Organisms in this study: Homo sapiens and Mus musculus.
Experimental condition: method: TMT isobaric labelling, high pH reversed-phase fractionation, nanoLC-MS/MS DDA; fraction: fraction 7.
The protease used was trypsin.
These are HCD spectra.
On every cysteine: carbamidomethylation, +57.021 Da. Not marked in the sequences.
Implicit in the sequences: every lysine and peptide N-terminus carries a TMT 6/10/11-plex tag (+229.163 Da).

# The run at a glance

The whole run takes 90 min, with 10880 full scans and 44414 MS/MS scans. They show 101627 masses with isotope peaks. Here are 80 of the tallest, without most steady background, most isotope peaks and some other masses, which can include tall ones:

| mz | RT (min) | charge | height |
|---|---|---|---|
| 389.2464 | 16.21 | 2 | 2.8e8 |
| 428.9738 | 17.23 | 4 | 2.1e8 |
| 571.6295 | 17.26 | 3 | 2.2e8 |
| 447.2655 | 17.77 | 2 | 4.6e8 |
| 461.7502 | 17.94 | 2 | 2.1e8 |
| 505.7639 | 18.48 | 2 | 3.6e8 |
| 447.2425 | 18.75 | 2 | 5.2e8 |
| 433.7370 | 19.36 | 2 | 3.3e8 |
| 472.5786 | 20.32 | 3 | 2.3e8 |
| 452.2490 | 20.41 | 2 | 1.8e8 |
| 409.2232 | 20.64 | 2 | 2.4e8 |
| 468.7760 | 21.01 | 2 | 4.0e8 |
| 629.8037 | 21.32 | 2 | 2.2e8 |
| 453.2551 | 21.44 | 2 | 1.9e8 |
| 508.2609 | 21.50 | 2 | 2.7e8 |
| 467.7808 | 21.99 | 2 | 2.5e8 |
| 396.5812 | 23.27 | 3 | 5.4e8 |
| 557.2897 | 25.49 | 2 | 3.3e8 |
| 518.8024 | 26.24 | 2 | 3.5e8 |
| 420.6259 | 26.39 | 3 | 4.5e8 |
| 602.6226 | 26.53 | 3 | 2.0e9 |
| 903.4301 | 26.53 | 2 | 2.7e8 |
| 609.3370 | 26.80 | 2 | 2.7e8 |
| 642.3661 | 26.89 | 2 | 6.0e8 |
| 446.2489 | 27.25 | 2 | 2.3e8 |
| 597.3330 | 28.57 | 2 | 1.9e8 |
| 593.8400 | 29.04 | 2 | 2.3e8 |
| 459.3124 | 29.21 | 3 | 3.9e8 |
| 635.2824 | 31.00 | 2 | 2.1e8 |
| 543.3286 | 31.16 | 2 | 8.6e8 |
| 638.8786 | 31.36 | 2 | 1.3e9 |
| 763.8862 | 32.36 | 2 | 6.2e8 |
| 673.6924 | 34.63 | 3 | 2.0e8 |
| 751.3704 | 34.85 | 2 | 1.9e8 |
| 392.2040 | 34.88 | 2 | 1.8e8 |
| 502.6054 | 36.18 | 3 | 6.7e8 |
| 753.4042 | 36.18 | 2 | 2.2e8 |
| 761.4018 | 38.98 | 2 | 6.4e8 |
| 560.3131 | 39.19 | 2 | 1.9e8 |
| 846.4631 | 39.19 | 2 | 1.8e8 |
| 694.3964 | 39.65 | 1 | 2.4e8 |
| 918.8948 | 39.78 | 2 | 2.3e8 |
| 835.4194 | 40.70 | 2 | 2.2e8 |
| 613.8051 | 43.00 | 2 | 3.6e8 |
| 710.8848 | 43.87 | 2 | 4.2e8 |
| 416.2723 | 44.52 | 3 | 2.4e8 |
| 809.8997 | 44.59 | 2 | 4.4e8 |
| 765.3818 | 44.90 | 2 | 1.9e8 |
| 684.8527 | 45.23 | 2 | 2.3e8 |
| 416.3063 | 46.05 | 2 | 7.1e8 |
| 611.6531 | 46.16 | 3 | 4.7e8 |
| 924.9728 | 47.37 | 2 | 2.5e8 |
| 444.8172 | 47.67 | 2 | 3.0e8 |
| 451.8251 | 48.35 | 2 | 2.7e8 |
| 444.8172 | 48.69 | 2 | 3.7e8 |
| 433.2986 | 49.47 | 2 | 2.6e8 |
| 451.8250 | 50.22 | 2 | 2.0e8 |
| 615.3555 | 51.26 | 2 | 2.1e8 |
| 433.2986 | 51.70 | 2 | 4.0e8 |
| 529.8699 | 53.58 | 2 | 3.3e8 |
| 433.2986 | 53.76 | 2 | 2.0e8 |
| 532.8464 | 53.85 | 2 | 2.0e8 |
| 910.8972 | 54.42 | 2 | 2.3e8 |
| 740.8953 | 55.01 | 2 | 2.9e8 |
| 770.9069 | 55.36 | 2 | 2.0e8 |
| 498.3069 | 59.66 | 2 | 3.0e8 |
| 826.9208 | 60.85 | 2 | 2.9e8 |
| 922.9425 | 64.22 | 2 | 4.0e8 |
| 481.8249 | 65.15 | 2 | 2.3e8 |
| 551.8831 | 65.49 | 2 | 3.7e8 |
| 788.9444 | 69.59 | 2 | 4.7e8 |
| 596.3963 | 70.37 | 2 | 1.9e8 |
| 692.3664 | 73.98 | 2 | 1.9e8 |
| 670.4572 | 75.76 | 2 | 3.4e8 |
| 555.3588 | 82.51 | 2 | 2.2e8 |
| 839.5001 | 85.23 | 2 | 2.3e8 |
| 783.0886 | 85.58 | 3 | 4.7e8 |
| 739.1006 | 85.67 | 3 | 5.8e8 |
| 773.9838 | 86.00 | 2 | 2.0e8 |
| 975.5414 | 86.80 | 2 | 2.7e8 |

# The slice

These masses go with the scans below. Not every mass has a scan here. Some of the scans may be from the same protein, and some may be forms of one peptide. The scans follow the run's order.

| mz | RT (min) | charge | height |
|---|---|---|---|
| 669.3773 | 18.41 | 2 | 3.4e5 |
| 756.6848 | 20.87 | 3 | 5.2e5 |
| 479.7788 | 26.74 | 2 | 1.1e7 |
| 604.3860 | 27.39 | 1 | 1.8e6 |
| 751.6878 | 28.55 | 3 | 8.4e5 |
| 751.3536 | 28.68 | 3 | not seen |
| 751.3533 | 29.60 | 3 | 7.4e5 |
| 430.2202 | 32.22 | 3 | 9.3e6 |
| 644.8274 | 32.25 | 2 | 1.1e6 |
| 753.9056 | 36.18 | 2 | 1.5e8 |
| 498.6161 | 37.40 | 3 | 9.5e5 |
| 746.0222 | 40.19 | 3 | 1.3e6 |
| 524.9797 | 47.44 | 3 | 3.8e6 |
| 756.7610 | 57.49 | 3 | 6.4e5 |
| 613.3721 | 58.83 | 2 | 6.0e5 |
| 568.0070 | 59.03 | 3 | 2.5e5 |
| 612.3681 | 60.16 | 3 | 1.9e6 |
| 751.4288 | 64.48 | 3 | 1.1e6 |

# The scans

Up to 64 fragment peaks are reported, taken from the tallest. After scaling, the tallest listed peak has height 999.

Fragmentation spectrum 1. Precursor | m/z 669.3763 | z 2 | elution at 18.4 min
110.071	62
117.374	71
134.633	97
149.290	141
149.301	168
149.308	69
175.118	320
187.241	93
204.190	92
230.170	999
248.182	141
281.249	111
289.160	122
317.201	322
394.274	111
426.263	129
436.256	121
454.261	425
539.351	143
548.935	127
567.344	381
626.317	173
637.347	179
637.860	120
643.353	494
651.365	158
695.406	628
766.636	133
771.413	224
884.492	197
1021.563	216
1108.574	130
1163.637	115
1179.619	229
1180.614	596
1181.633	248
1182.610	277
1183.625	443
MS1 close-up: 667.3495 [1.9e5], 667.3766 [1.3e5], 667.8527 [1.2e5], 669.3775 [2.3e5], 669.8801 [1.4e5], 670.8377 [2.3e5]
What each peak is: 175.118 (y1), 289.160 (y2), 643.353 (y6), 771.413 (y7), 884.492 (y8), 1021.563 (y9), 317.201 (b1), 454.261 (b2), 567.344 (b3), 695.406 (b4), 1163.637 (b9), 626.317 (y6-17), 436.256 (b2-18), 426.263 (a2), 539.351 (a3), 110.071 (imm H), 230.170 (cleaved tag)
Peptide: SHIQPGTVNR (prob. 99%)
Source protein: Transcriptional repressor p66-beta (Gatad2b, Q8VHR5)

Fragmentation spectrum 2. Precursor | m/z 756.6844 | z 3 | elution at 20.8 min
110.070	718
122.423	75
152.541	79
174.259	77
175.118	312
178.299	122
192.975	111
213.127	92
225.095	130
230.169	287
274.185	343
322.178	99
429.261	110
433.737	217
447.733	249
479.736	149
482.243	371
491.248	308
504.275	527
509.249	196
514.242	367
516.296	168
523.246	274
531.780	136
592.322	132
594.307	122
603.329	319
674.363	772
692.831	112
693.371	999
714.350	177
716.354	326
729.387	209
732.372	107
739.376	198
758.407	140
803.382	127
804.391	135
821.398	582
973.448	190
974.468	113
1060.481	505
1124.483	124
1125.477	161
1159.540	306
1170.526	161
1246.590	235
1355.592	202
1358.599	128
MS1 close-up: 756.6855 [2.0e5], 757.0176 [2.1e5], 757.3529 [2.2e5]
What each peak is: 175.118 (y1), 274.185 (y2), 504.275 (y4), 716.354 (y6), 803.382 (y7), 1124.483 (y10), 429.261 (b2), 516.296 (b3), 603.329 (b4), 674.363 (b5), 821.398 (b6), 479.736 (b7^2+), 523.246 (b8^2+), 973.448 (y9-64), 1060.481 (y10-64), 1246.590 (y12-64), 514.242 (b8-18^2+), 225.095 (HS internal), 110.070 (imm H), 230.169 (cleaved tag), 1125.477 (y10 M+1)
Peptide: AQSSAM(ox)HSVSSM(ox)SPDTEVR (prob. 99%)
Source protein: Tyrosine-protein phosphatase non-receptor type 1 (Ptpn1, P35821)

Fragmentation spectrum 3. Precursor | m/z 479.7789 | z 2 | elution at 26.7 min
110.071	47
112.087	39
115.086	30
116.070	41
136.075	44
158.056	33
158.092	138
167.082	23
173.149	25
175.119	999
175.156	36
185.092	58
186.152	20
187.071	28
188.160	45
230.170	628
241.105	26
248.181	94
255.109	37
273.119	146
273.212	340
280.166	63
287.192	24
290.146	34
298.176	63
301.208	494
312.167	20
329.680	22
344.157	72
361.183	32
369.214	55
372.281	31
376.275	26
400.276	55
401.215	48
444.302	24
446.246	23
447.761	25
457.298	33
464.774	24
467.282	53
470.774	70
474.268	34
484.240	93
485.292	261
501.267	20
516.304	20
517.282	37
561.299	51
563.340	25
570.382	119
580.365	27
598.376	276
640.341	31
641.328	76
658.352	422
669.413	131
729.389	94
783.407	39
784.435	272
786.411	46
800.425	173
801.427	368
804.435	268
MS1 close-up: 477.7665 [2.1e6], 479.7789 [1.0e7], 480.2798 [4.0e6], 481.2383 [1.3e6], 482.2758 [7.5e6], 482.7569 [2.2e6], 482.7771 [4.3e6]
What each peak is: 175.119 (y1), 290.146 (y2), 361.183 (y3), 474.268 (y4), 561.299 (y5), 658.352 (y6), 329.680 (y6^2+), 301.208 (b1), 485.292 (b3), 598.376 (b4), 669.413 (b5), 784.435 (b6), 158.092 (y1-17), 273.119 (y2-17), 344.157 (y3-17), 640.341 (y6-18), 641.328 (y6-17), 467.282 (b3-18), 580.365 (b4-18), 273.212 (a1), 457.298 (a3), 570.382 (a4), 470.774 (parent-18^2+), 167.082 (PS-18 internal), 185.092 (PS internal), 187.071 (AD internal), 280.166 (PSL-18 internal), 298.176 (PSL internal), 369.214 (PSLA internal), 484.240 (PSLAD internal), 112.087 (imm R-17), 230.170 (cleaved tag)
Peptide: APSLADR (prob. 99%)
Source protein: Transcriptional repressor p66-beta (Gatad2b, Q8VHR5)

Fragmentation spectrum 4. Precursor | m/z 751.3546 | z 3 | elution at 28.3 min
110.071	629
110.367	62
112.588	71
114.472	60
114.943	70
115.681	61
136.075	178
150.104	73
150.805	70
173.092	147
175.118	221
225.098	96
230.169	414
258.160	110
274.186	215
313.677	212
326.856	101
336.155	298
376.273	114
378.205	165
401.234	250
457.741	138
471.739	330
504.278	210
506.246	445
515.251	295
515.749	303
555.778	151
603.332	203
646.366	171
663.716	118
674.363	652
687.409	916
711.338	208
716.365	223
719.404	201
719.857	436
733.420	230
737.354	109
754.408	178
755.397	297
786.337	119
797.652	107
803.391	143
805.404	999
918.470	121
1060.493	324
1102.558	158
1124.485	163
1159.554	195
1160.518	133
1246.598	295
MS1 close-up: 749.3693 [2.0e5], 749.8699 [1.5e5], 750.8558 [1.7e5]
Relative to scan 2, the neutral mass is about 15.99 Da lighter. Shared peaks include that scan's b4, b5, y1, y2, y4, y6, y7 and y10. Shifted by that mass, divided by the ion's charge: that scan's b6 to 805.404, b7^2+ to 471.739, b8^2+ to 515.251.
What each peak is: 175.118 (y1), 274.186 (y2), 504.278 (y4), 716.365 (y6), 803.391 (y7), 1124.485 (y10), 603.332 (b4), 674.363 (b5), 805.404 (b6), 471.739 (b7^2+), 515.251 (b8^2+), 1060.493 (y10-64), 1159.554 (y11-64), 506.246 (b8-18^2+), 555.778 (b9-18^2+), 646.366 (a5), 225.098 (HS internal), 110.071 (imm H), 230.169 (cleaved tag), 515.749 (b8^2+ M+1)
Peptide: AQSSAMHSVSSM(ox)SPDTEVR (prob. 99%)
Source protein: Tyrosine-protein phosphatase non-receptor type 1 (Ptpn1, P35821)

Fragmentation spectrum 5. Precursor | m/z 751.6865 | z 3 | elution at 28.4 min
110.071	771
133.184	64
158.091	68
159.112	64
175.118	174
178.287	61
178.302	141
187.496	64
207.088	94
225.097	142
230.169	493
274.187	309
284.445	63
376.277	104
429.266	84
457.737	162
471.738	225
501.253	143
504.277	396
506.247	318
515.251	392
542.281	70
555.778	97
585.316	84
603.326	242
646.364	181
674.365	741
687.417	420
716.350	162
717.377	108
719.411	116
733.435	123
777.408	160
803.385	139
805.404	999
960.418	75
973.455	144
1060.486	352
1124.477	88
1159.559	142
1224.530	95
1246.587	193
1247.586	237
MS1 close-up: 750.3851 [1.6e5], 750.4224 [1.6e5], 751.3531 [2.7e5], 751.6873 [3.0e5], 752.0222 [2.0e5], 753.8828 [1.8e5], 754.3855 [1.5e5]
What each peak is: 175.118 (y1), 274.187 (y2), 504.277 (y4), 716.350 (y6), 803.385 (y7), 1124.477 (y10), 429.266 (b2), 603.326 (b4), 674.365 (b5), 805.404 (b6), 471.738 (b7^2+), 515.251 (b8^2+), 158.091 (y1-17), 973.455 (y9-64), 1060.486 (y10-64), 1159.559 (y11-64), 1246.587 (y12-64), 585.316 (b4-18), 506.247 (b8-18^2+), 555.778 (b9-18^2+), 777.408 (a6), 207.088 (HS-18 internal), 225.097 (HS internal), 110.071 (imm H), 230.169 (cleaved tag), 1247.586 (y12-64 M+1)
Peptide: AQSSAMHSVSSM(ox)SPDTEVR with an M+1 precursor (prob. 99%)
Source protein: Tyrosine-protein phosphatase non-receptor type 1 (Ptpn1, P35821)

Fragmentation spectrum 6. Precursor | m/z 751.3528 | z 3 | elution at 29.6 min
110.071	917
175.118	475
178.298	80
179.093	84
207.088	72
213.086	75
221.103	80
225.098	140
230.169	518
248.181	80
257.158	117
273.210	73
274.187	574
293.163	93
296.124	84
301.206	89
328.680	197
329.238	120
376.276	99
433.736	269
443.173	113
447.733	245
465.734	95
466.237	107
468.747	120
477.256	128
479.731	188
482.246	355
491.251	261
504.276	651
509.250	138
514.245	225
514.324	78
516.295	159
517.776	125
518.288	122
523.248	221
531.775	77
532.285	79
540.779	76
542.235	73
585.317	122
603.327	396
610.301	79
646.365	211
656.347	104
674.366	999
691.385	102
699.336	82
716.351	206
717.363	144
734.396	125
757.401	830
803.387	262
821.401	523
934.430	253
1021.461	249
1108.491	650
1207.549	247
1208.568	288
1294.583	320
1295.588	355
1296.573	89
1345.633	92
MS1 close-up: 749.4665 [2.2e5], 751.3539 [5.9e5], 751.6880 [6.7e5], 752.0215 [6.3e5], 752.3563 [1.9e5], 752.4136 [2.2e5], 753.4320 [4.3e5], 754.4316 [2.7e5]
Same precursor as scan 4. A modification may sit on another residue here, which would move the fragments between the two sites. Recurring here: scan 4's b4, b5, y1, y2, y4, y6 and y7.
What each peak is: 175.118 (y1), 274.187 (y2), 504.276 (y4), 716.351 (y6), 803.387 (y7), 934.430 (y8), 1021.461 (y9), 1108.491 (y10), 1207.549 (y11), 1294.583 (y12), 301.206 (b1), 516.295 (b3), 603.327 (b4), 674.366 (b5), 821.401 (b6), 479.731 (b7^2+), 523.248 (b8^2+), 257.158 (y2-17), 699.336 (y6-17), 585.317 (b4-18), 656.347 (b5-18), 757.401 (b6-64), 514.245 (b8-18^2+), 273.210 (a1), 646.365 (a5), 207.088 (HS-18 internal), 213.086 (PD internal), 225.098 (HS internal), 443.173 (PDTE internal), 110.071 (imm H), 230.169 (cleaved tag), 1295.588 (y12 M+1)
Peptide: AQSSAM(ox)HSVSSMSPDTEVR (prob. 99%)
Source protein: Tyrosine-protein phosphatase non-receptor type 1 (Ptpn1, P35821)

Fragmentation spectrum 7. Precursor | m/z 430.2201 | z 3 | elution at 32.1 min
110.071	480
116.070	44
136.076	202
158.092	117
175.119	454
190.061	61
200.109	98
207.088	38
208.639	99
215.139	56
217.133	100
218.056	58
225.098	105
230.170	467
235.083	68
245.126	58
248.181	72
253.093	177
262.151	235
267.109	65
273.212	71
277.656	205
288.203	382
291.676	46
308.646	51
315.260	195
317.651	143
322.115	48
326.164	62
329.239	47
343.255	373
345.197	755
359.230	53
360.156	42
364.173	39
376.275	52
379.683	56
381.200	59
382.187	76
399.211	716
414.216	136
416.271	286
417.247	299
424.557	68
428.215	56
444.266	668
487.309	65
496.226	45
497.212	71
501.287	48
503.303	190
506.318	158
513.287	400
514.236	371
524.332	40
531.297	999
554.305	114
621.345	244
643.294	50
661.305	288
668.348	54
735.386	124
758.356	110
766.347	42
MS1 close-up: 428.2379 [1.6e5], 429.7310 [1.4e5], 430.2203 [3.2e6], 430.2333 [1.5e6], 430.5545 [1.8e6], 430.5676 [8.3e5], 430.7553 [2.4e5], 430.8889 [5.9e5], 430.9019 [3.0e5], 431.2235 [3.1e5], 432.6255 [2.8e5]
What each peak is: 175.119 (y1), 262.151 (y2), 399.211 (y3), 200.109 (y3^2+), 514.236 (y4), 661.305 (y5), 758.356 (y6), 379.683 (y6^2+), 345.197 (b1), 444.266 (b2), 531.297 (b3), 158.092 (y1-17), 245.126 (y2-17), 381.200 (y3-18), 382.187 (y3-17), 496.226 (y4-18), 497.212 (y4-17), 643.294 (y5-18), 513.287 (b3-18), 416.271 (a2), 503.303 (a3), 207.088 (HS-18 internal), 225.098 (HS internal), 253.093 (DH internal), 360.156 (PFD internal), 110.071 (imm H), 230.170 (cleaved tag)
Peptide: DVSPFDHSR (prob. 99%)
Source protein: Tyrosine-protein phosphatase non-receptor type 1 (Ptpn1, P35821)

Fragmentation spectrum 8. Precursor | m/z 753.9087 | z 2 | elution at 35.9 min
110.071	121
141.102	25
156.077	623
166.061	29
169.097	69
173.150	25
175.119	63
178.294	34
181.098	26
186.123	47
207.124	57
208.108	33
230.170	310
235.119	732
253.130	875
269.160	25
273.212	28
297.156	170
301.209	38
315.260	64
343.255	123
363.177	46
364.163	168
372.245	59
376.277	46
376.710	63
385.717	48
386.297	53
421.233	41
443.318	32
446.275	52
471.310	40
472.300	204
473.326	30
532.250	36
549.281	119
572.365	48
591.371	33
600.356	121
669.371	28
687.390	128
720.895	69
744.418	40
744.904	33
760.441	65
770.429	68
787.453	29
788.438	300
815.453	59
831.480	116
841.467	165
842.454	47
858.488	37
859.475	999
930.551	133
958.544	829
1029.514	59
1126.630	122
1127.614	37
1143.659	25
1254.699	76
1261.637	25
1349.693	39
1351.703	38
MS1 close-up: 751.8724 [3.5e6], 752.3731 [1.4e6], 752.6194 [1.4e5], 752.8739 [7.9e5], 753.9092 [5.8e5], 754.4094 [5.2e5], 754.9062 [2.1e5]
What each peak is: 156.077 (y1), 253.130 (y2), 549.281 (y5), 343.255 (b1), 472.300 (b2), 600.356 (b3), 687.390 (b4), 788.438 (b5), 859.475 (b6), 958.544 (b7), 1126.630 (b9), 1254.699 (b10), 235.119 (y2-18), 363.177 (y3-18), 364.163 (y3-17), 532.250 (y5-17), 669.371 (b4-18), 770.429 (b5-18), 841.467 (b6-18), 842.454 (b6-17), 315.260 (a1), 572.365 (a3), 760.441 (a5), 831.480 (a6), 930.551 (a7), 744.904 (parent-18^2+), 141.102 (PA-28 internal), 169.097 (PA internal), 297.156 (PAQ internal), 110.071 (imm H), 230.170 (cleaved tag)
Peptide: LEQSTAVPAQPH (prob. 99%)
Source protein: Presequence protease, mitochondrial (Pitrm1, Q8K411)

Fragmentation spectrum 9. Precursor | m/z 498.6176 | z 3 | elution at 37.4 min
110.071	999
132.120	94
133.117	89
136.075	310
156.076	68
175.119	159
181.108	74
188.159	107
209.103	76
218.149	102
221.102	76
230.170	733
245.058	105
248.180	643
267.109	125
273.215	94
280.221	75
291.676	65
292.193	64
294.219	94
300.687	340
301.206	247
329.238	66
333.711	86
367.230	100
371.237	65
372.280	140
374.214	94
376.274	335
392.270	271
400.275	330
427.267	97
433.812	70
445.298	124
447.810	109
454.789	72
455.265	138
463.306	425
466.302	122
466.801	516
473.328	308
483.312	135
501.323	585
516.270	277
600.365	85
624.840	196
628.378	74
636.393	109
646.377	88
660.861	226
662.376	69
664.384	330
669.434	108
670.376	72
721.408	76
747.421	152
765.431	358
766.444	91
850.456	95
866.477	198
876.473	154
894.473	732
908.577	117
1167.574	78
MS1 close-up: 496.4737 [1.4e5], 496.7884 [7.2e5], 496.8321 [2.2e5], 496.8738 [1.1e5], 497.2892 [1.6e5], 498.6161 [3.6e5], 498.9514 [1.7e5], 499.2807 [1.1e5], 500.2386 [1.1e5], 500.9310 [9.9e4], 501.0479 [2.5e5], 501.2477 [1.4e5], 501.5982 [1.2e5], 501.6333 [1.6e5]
What each peak is: none
Peptide: unidentified

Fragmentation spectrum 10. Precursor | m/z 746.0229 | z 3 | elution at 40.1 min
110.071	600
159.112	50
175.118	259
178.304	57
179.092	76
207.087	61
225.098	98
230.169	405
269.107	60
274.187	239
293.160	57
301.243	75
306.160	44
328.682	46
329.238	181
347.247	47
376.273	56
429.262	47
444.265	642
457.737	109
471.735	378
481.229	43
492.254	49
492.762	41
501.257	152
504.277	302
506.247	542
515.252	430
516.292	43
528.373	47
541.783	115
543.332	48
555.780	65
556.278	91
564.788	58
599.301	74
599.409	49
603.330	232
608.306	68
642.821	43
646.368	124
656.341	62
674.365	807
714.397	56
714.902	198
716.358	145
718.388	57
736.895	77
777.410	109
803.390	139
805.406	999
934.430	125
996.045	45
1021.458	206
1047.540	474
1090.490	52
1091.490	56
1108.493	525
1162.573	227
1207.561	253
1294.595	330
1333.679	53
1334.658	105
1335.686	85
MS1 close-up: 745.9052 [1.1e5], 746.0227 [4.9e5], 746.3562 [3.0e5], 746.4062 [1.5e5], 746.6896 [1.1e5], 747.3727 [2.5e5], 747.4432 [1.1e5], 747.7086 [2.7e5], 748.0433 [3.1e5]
Relative to scan 6, this peptide measures about 15.99 Da lighter. Recurring here: scan 6's y4, y6, y7, y8, y9, y10, y11 and y12. Moved by the same mass, divided by the ion's charge: that scan's b6 to 805.406, b7^2+ to 471.735, b8^2+ to 515.252.
What each peak is: 175.118 (y1), 274.187 (y2), 504.277 (y4), 716.358 (y6), 803.390 (y7), 934.430 (y8), 1021.458 (y9), 1108.493 (y10), 1207.561 (y11), 1294.595 (y12), 429.262 (b2), 516.292 (b3), 603.330 (b4), 674.365 (b5), 805.406 (b6), 471.735 (b7^2+), 515.252 (b8^2+), 564.788 (b9^2+), 608.306 (b10^2+), 1090.490 (y10-18), 506.247 (b8-18^2+), 555.780 (b9-18^2+), 556.278 (b9-17^2+), 599.301 (b10-18^2+), 642.821 (b11-18^2+), 646.368 (a5), 777.410 (a6), 207.087 (HS-18 internal), 225.098 (HS internal), 269.107 (MH internal), 110.071 (imm H), 230.169 (cleaved tag), 1091.490 (y10-18 M+1)
Peptide: AQSSAMHSVSSMSPDTEVR (prob. 99%)
Source protein: Tyrosine-protein phosphatase non-receptor type 1 (Ptpn1, P35821)

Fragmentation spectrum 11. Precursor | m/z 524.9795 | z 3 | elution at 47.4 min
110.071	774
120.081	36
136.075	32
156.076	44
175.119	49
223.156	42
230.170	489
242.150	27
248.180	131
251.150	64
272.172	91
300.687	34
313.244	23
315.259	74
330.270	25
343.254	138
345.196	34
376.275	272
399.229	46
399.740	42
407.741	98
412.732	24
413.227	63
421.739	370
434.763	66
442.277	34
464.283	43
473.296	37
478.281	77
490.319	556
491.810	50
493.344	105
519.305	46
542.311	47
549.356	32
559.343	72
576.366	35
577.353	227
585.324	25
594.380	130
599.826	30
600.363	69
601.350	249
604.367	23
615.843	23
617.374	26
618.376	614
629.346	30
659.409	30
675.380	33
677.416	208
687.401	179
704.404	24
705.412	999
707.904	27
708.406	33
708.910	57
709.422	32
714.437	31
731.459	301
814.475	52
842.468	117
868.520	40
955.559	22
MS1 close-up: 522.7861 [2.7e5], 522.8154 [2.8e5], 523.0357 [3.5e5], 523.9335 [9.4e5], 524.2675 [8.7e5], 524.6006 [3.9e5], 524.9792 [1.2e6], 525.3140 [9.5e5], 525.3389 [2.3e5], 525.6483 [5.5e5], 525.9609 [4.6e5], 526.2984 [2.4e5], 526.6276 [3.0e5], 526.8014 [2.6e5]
What each peak is: 376.275 (y1), 618.376 (y3), 731.459 (y4), 868.520 (y5), 434.763 (y5^2+), 615.843 (y8^2+), 343.254 (b1), 490.319 (b2), 577.353 (b3), 705.412 (b4), 842.468 (b5), 421.739 (b5^2+), 955.559 (b6), 478.281 (b6^2+), 542.311 (b7^2+), 473.296 (y2-17), 600.363 (y3-18), 601.350 (y3-17), 714.437 (y4-17), 559.343 (b3-18), 687.401 (b4-18), 412.732 (b5-18^2+), 413.227 (b5-17^2+), 315.259 (a1), 549.356 (a3), 677.416 (a4), 814.475 (a5), 519.305 (parent-17^3+), 223.156 (HL-28 internal), 242.150 (LQ internal), 251.150 (HL internal), 110.071 (imm H), 120.081 (imm F), 230.170 (cleaved tag)
Peptide: IFSQHLQNK (prob. 99%)
Source protein: Presequence protease, mitochondrial (Pitrm1, Q8K411)

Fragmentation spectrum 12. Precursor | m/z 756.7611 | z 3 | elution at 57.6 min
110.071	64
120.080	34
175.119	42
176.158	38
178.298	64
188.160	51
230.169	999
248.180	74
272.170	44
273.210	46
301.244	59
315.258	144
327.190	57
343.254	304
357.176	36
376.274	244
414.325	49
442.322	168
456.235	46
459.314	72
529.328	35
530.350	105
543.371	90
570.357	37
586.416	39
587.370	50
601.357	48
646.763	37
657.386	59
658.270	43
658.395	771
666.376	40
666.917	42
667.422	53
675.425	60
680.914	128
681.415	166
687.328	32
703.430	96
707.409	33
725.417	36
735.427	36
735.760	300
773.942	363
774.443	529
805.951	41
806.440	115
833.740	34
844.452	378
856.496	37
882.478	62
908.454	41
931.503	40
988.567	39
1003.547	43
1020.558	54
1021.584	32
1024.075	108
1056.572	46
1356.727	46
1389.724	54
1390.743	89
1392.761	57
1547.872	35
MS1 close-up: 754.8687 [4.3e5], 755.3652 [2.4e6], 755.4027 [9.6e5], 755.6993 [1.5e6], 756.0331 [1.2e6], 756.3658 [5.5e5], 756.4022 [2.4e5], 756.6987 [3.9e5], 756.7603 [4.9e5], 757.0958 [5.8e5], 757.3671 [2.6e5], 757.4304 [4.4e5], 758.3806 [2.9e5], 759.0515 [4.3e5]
What each peak is: 376.274 (y1), 908.454 (y5), 805.951 (y9^2+), 343.254 (b1), 442.322 (b2), 543.371 (b3), 658.395 (b4), 856.496 (b6), 680.914 (b8^2+), 459.314 (y2-64), 587.370 (y3-64), 844.452 (y5-64), 773.942 (y9-64^2+), 315.258 (a1), 414.325 (a2), 735.427 (parent-64^3+), 703.430 (PTFK internal), 120.080 (imm F), 230.169 (cleaved tag), 681.415 (b8^2+ M+1), 774.443 (y9-64^2+ M+1)
Peptide: LVTDPTFKPCQM(ox)K (prob. 99%)
Source protein: Presequence protease, mitochondrial (Pitrm1, Q8K411)

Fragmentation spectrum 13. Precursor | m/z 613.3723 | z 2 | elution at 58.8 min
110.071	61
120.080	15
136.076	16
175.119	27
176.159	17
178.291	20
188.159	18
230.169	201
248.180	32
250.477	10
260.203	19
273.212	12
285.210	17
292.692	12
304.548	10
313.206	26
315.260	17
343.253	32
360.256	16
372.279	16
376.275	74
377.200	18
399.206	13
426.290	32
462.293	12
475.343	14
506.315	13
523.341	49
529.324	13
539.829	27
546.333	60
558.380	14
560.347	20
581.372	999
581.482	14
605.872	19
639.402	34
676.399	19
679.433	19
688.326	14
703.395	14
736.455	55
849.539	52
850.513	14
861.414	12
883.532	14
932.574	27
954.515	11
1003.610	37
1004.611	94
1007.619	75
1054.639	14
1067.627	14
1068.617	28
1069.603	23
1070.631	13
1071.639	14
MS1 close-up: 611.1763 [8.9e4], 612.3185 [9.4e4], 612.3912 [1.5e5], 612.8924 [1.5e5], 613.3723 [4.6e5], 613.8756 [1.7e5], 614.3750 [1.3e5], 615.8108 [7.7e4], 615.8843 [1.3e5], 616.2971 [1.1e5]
What each peak is: 376.275 (y1), 523.341 (y2), 679.433 (y4), 736.455 (y5), 849.539 (y6), 377.200 (b1), 703.395 (b5), 506.315 (y2-17), 426.290 (b2-64), 639.402 (b5-64), 462.293 (a2), 581.372 (parent-64^2+), 120.080 (imm F), 230.169 (cleaved tag)
Peptide: M(ox)LGGVFK (prob. 90%)
Source protein: YTH domain-containing protein 1 (Ythdc1, E9Q5K9)

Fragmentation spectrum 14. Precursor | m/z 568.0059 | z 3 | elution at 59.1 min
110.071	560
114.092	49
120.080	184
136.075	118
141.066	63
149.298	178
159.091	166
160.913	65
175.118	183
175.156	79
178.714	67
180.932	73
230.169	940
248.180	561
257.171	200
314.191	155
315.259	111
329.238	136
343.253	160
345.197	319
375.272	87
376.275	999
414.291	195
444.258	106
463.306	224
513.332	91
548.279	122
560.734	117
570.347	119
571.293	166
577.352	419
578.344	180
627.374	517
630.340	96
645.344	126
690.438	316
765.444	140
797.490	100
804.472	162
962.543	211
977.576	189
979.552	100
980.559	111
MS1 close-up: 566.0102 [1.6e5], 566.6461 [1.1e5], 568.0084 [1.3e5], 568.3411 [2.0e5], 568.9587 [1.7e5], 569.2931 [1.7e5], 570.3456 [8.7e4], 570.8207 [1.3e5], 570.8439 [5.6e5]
What each peak is: 376.275 (y1), 513.332 (y2), 257.171 (y2^2+), 570.347 (y3), 627.374 (y4), 314.191 (y4^2+), 797.490 (y6), 343.253 (b1), 414.291 (b2), 577.352 (b3), 690.438 (b4), 804.472 (b5), 962.543 (b7), 315.259 (a1), 110.071 (imm H), 136.075 (imm Y), 230.169 (cleaved tag)
Peptide: IAYLNTGIGGHK (prob. 99%)
Source protein: Transcriptional repressor p66-beta (Gatad2b, Q8VHR5)

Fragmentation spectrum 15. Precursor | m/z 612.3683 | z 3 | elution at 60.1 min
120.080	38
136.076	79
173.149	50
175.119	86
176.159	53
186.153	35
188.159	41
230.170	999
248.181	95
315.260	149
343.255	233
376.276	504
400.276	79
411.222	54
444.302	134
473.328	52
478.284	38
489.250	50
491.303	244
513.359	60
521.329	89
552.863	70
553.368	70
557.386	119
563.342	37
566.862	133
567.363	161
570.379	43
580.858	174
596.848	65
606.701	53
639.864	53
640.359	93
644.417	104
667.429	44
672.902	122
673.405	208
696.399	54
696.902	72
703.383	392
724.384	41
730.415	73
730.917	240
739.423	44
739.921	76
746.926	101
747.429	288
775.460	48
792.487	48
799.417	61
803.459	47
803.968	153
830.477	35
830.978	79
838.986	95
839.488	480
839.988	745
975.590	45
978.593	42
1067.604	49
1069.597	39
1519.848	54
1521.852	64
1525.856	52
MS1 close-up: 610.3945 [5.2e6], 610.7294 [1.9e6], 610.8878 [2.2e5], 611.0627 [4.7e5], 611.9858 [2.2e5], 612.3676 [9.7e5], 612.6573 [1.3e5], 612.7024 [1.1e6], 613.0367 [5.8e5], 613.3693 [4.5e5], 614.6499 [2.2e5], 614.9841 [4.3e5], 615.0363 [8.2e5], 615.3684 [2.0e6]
What each peak is: 376.276 (y1), 491.303 (y2), 703.383 (y4), 639.864 (y7^2+), 696.399 (y8^2+), 746.926 (y9^2+), 343.255 (b1), 444.302 (b2), 557.386 (b3), 644.417 (b4), 775.460 (b5), 566.862 (b6^2+), 672.902 (b8^2+), 730.415 (b9^2+), 315.260 (a1), 230.170 (cleaved tag), 567.363 (b6^2+ M+1), 696.902 (y8^2+ M+1)
Peptide: LTLSMKPDDK (prob. 99%)
Source protein: Presequence protease, mitochondrial (Pitrm1, Q8K411)

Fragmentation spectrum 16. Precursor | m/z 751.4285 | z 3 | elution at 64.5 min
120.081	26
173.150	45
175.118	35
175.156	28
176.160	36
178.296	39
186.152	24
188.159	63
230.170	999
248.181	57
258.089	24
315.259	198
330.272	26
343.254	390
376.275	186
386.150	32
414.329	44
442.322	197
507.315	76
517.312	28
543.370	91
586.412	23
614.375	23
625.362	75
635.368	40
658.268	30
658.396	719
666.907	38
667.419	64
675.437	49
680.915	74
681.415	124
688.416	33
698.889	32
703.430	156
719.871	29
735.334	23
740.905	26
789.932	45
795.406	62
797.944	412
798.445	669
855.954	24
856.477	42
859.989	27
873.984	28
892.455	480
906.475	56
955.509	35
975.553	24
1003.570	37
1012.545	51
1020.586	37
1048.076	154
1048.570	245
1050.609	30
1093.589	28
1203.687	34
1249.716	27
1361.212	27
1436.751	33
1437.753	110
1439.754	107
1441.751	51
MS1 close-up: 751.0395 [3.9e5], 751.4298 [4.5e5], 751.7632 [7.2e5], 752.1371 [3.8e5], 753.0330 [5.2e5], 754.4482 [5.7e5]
Against scan 12, the neutral mass is about 16.00 Da lighter. Shared peaks include scan 12's b1, b2, b3, b4, b8^2+ and y1. Shifted by that mass, divided by the ion's charge: scan 12's y5 to 892.455, y9^2+ to 797.944.
What each peak is: 376.275 (y1), 507.315 (y2), 635.368 (y3), 795.406 (y4), 892.455 (y5), 1249.716 (y6), 625.362 (y6^2+), 698.889 (y7^2+), 797.944 (y9^2+), 955.509 (y12^2+), 343.254 (b1), 442.322 (b2), 543.370 (b3), 658.396 (b4), 1003.570 (b7), 680.915 (b8^2+), 740.905 (y8-17^2+), 315.259 (a1), 414.329 (a2), 258.089 (PC internal), 386.150 (PCQ internal), 703.430 (PTFK internal), 120.081 (imm F), 230.170 (cleaved tag), 798.445 (y9^2+ M+1)
Peptide: LVTDPTFKPCQMK (prob. 99%)
Source protein: Presequence protease, mitochondrial (Pitrm1, Q8K411)

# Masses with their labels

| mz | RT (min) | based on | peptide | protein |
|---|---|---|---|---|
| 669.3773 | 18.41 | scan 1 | SHIQPGTVNR | Gatad2b |
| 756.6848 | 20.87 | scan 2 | AQSSAM(ox)HSVSSM(ox)SPDTEVR | Ptpn1 |
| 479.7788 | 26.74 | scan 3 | APSLADR | Gatad2b |
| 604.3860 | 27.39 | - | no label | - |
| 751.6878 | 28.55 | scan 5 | AQSSAMHSVSSM(ox)SPDTEVR with an M+1 precursor | Ptpn1 |
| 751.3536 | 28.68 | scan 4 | AQSSAMHSVSSM(ox)SPDTEVR | Ptpn1 |
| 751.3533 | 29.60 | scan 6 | AQSSAM(ox)HSVSSMSPDTEVR | Ptpn1 |
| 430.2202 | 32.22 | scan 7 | DVSPFDHSR | Ptpn1 |
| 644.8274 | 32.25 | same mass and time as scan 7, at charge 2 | DVSPFDHSR | Ptpn1 |
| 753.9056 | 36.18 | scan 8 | LEQSTAVPAQPH | Pitrm1 |
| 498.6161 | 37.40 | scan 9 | no label | - |
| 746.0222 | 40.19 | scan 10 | AQSSAMHSVSSMSPDTEVR | Ptpn1 |
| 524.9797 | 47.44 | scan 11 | IFSQHLQNK | Pitrm1 |
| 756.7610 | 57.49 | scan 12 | LVTDPTFKPCQM(ox)K | Pitrm1 |
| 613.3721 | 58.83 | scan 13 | M(ox)LGGVFK | Ythdc1 |
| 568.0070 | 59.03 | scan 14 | IAYLNTGIGGHK | Gatad2b |
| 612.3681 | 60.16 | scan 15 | LTLSMKPDDK | Pitrm1 |
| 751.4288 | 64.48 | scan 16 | LVTDPTFKPCQMK | Pitrm1 |

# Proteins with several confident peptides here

- Scans 1, 3 and 14: 3 peptides of Transcriptional repressor p66-beta (Gatad2b, Q8VHR5). These scans cover residues 323-332 and 554-572 of its 594 residues.
- Scans 2, 4, 5, 6, 7 and 10: 2 peptides of Tyrosine-protein phosphatase non-receptor type 1 (Ptpn1, P35821). These scans cover residues 48-56 and 352-370 of its 432 residues.
- Scans 8, 11, 12, 15 and 16: 4 peptides of Presequence protease, mitochondrial (Pitrm1, Q8K411). These scans cover residues 216-224, 291-302, 500-509 and 841-853 of its 1036 residues.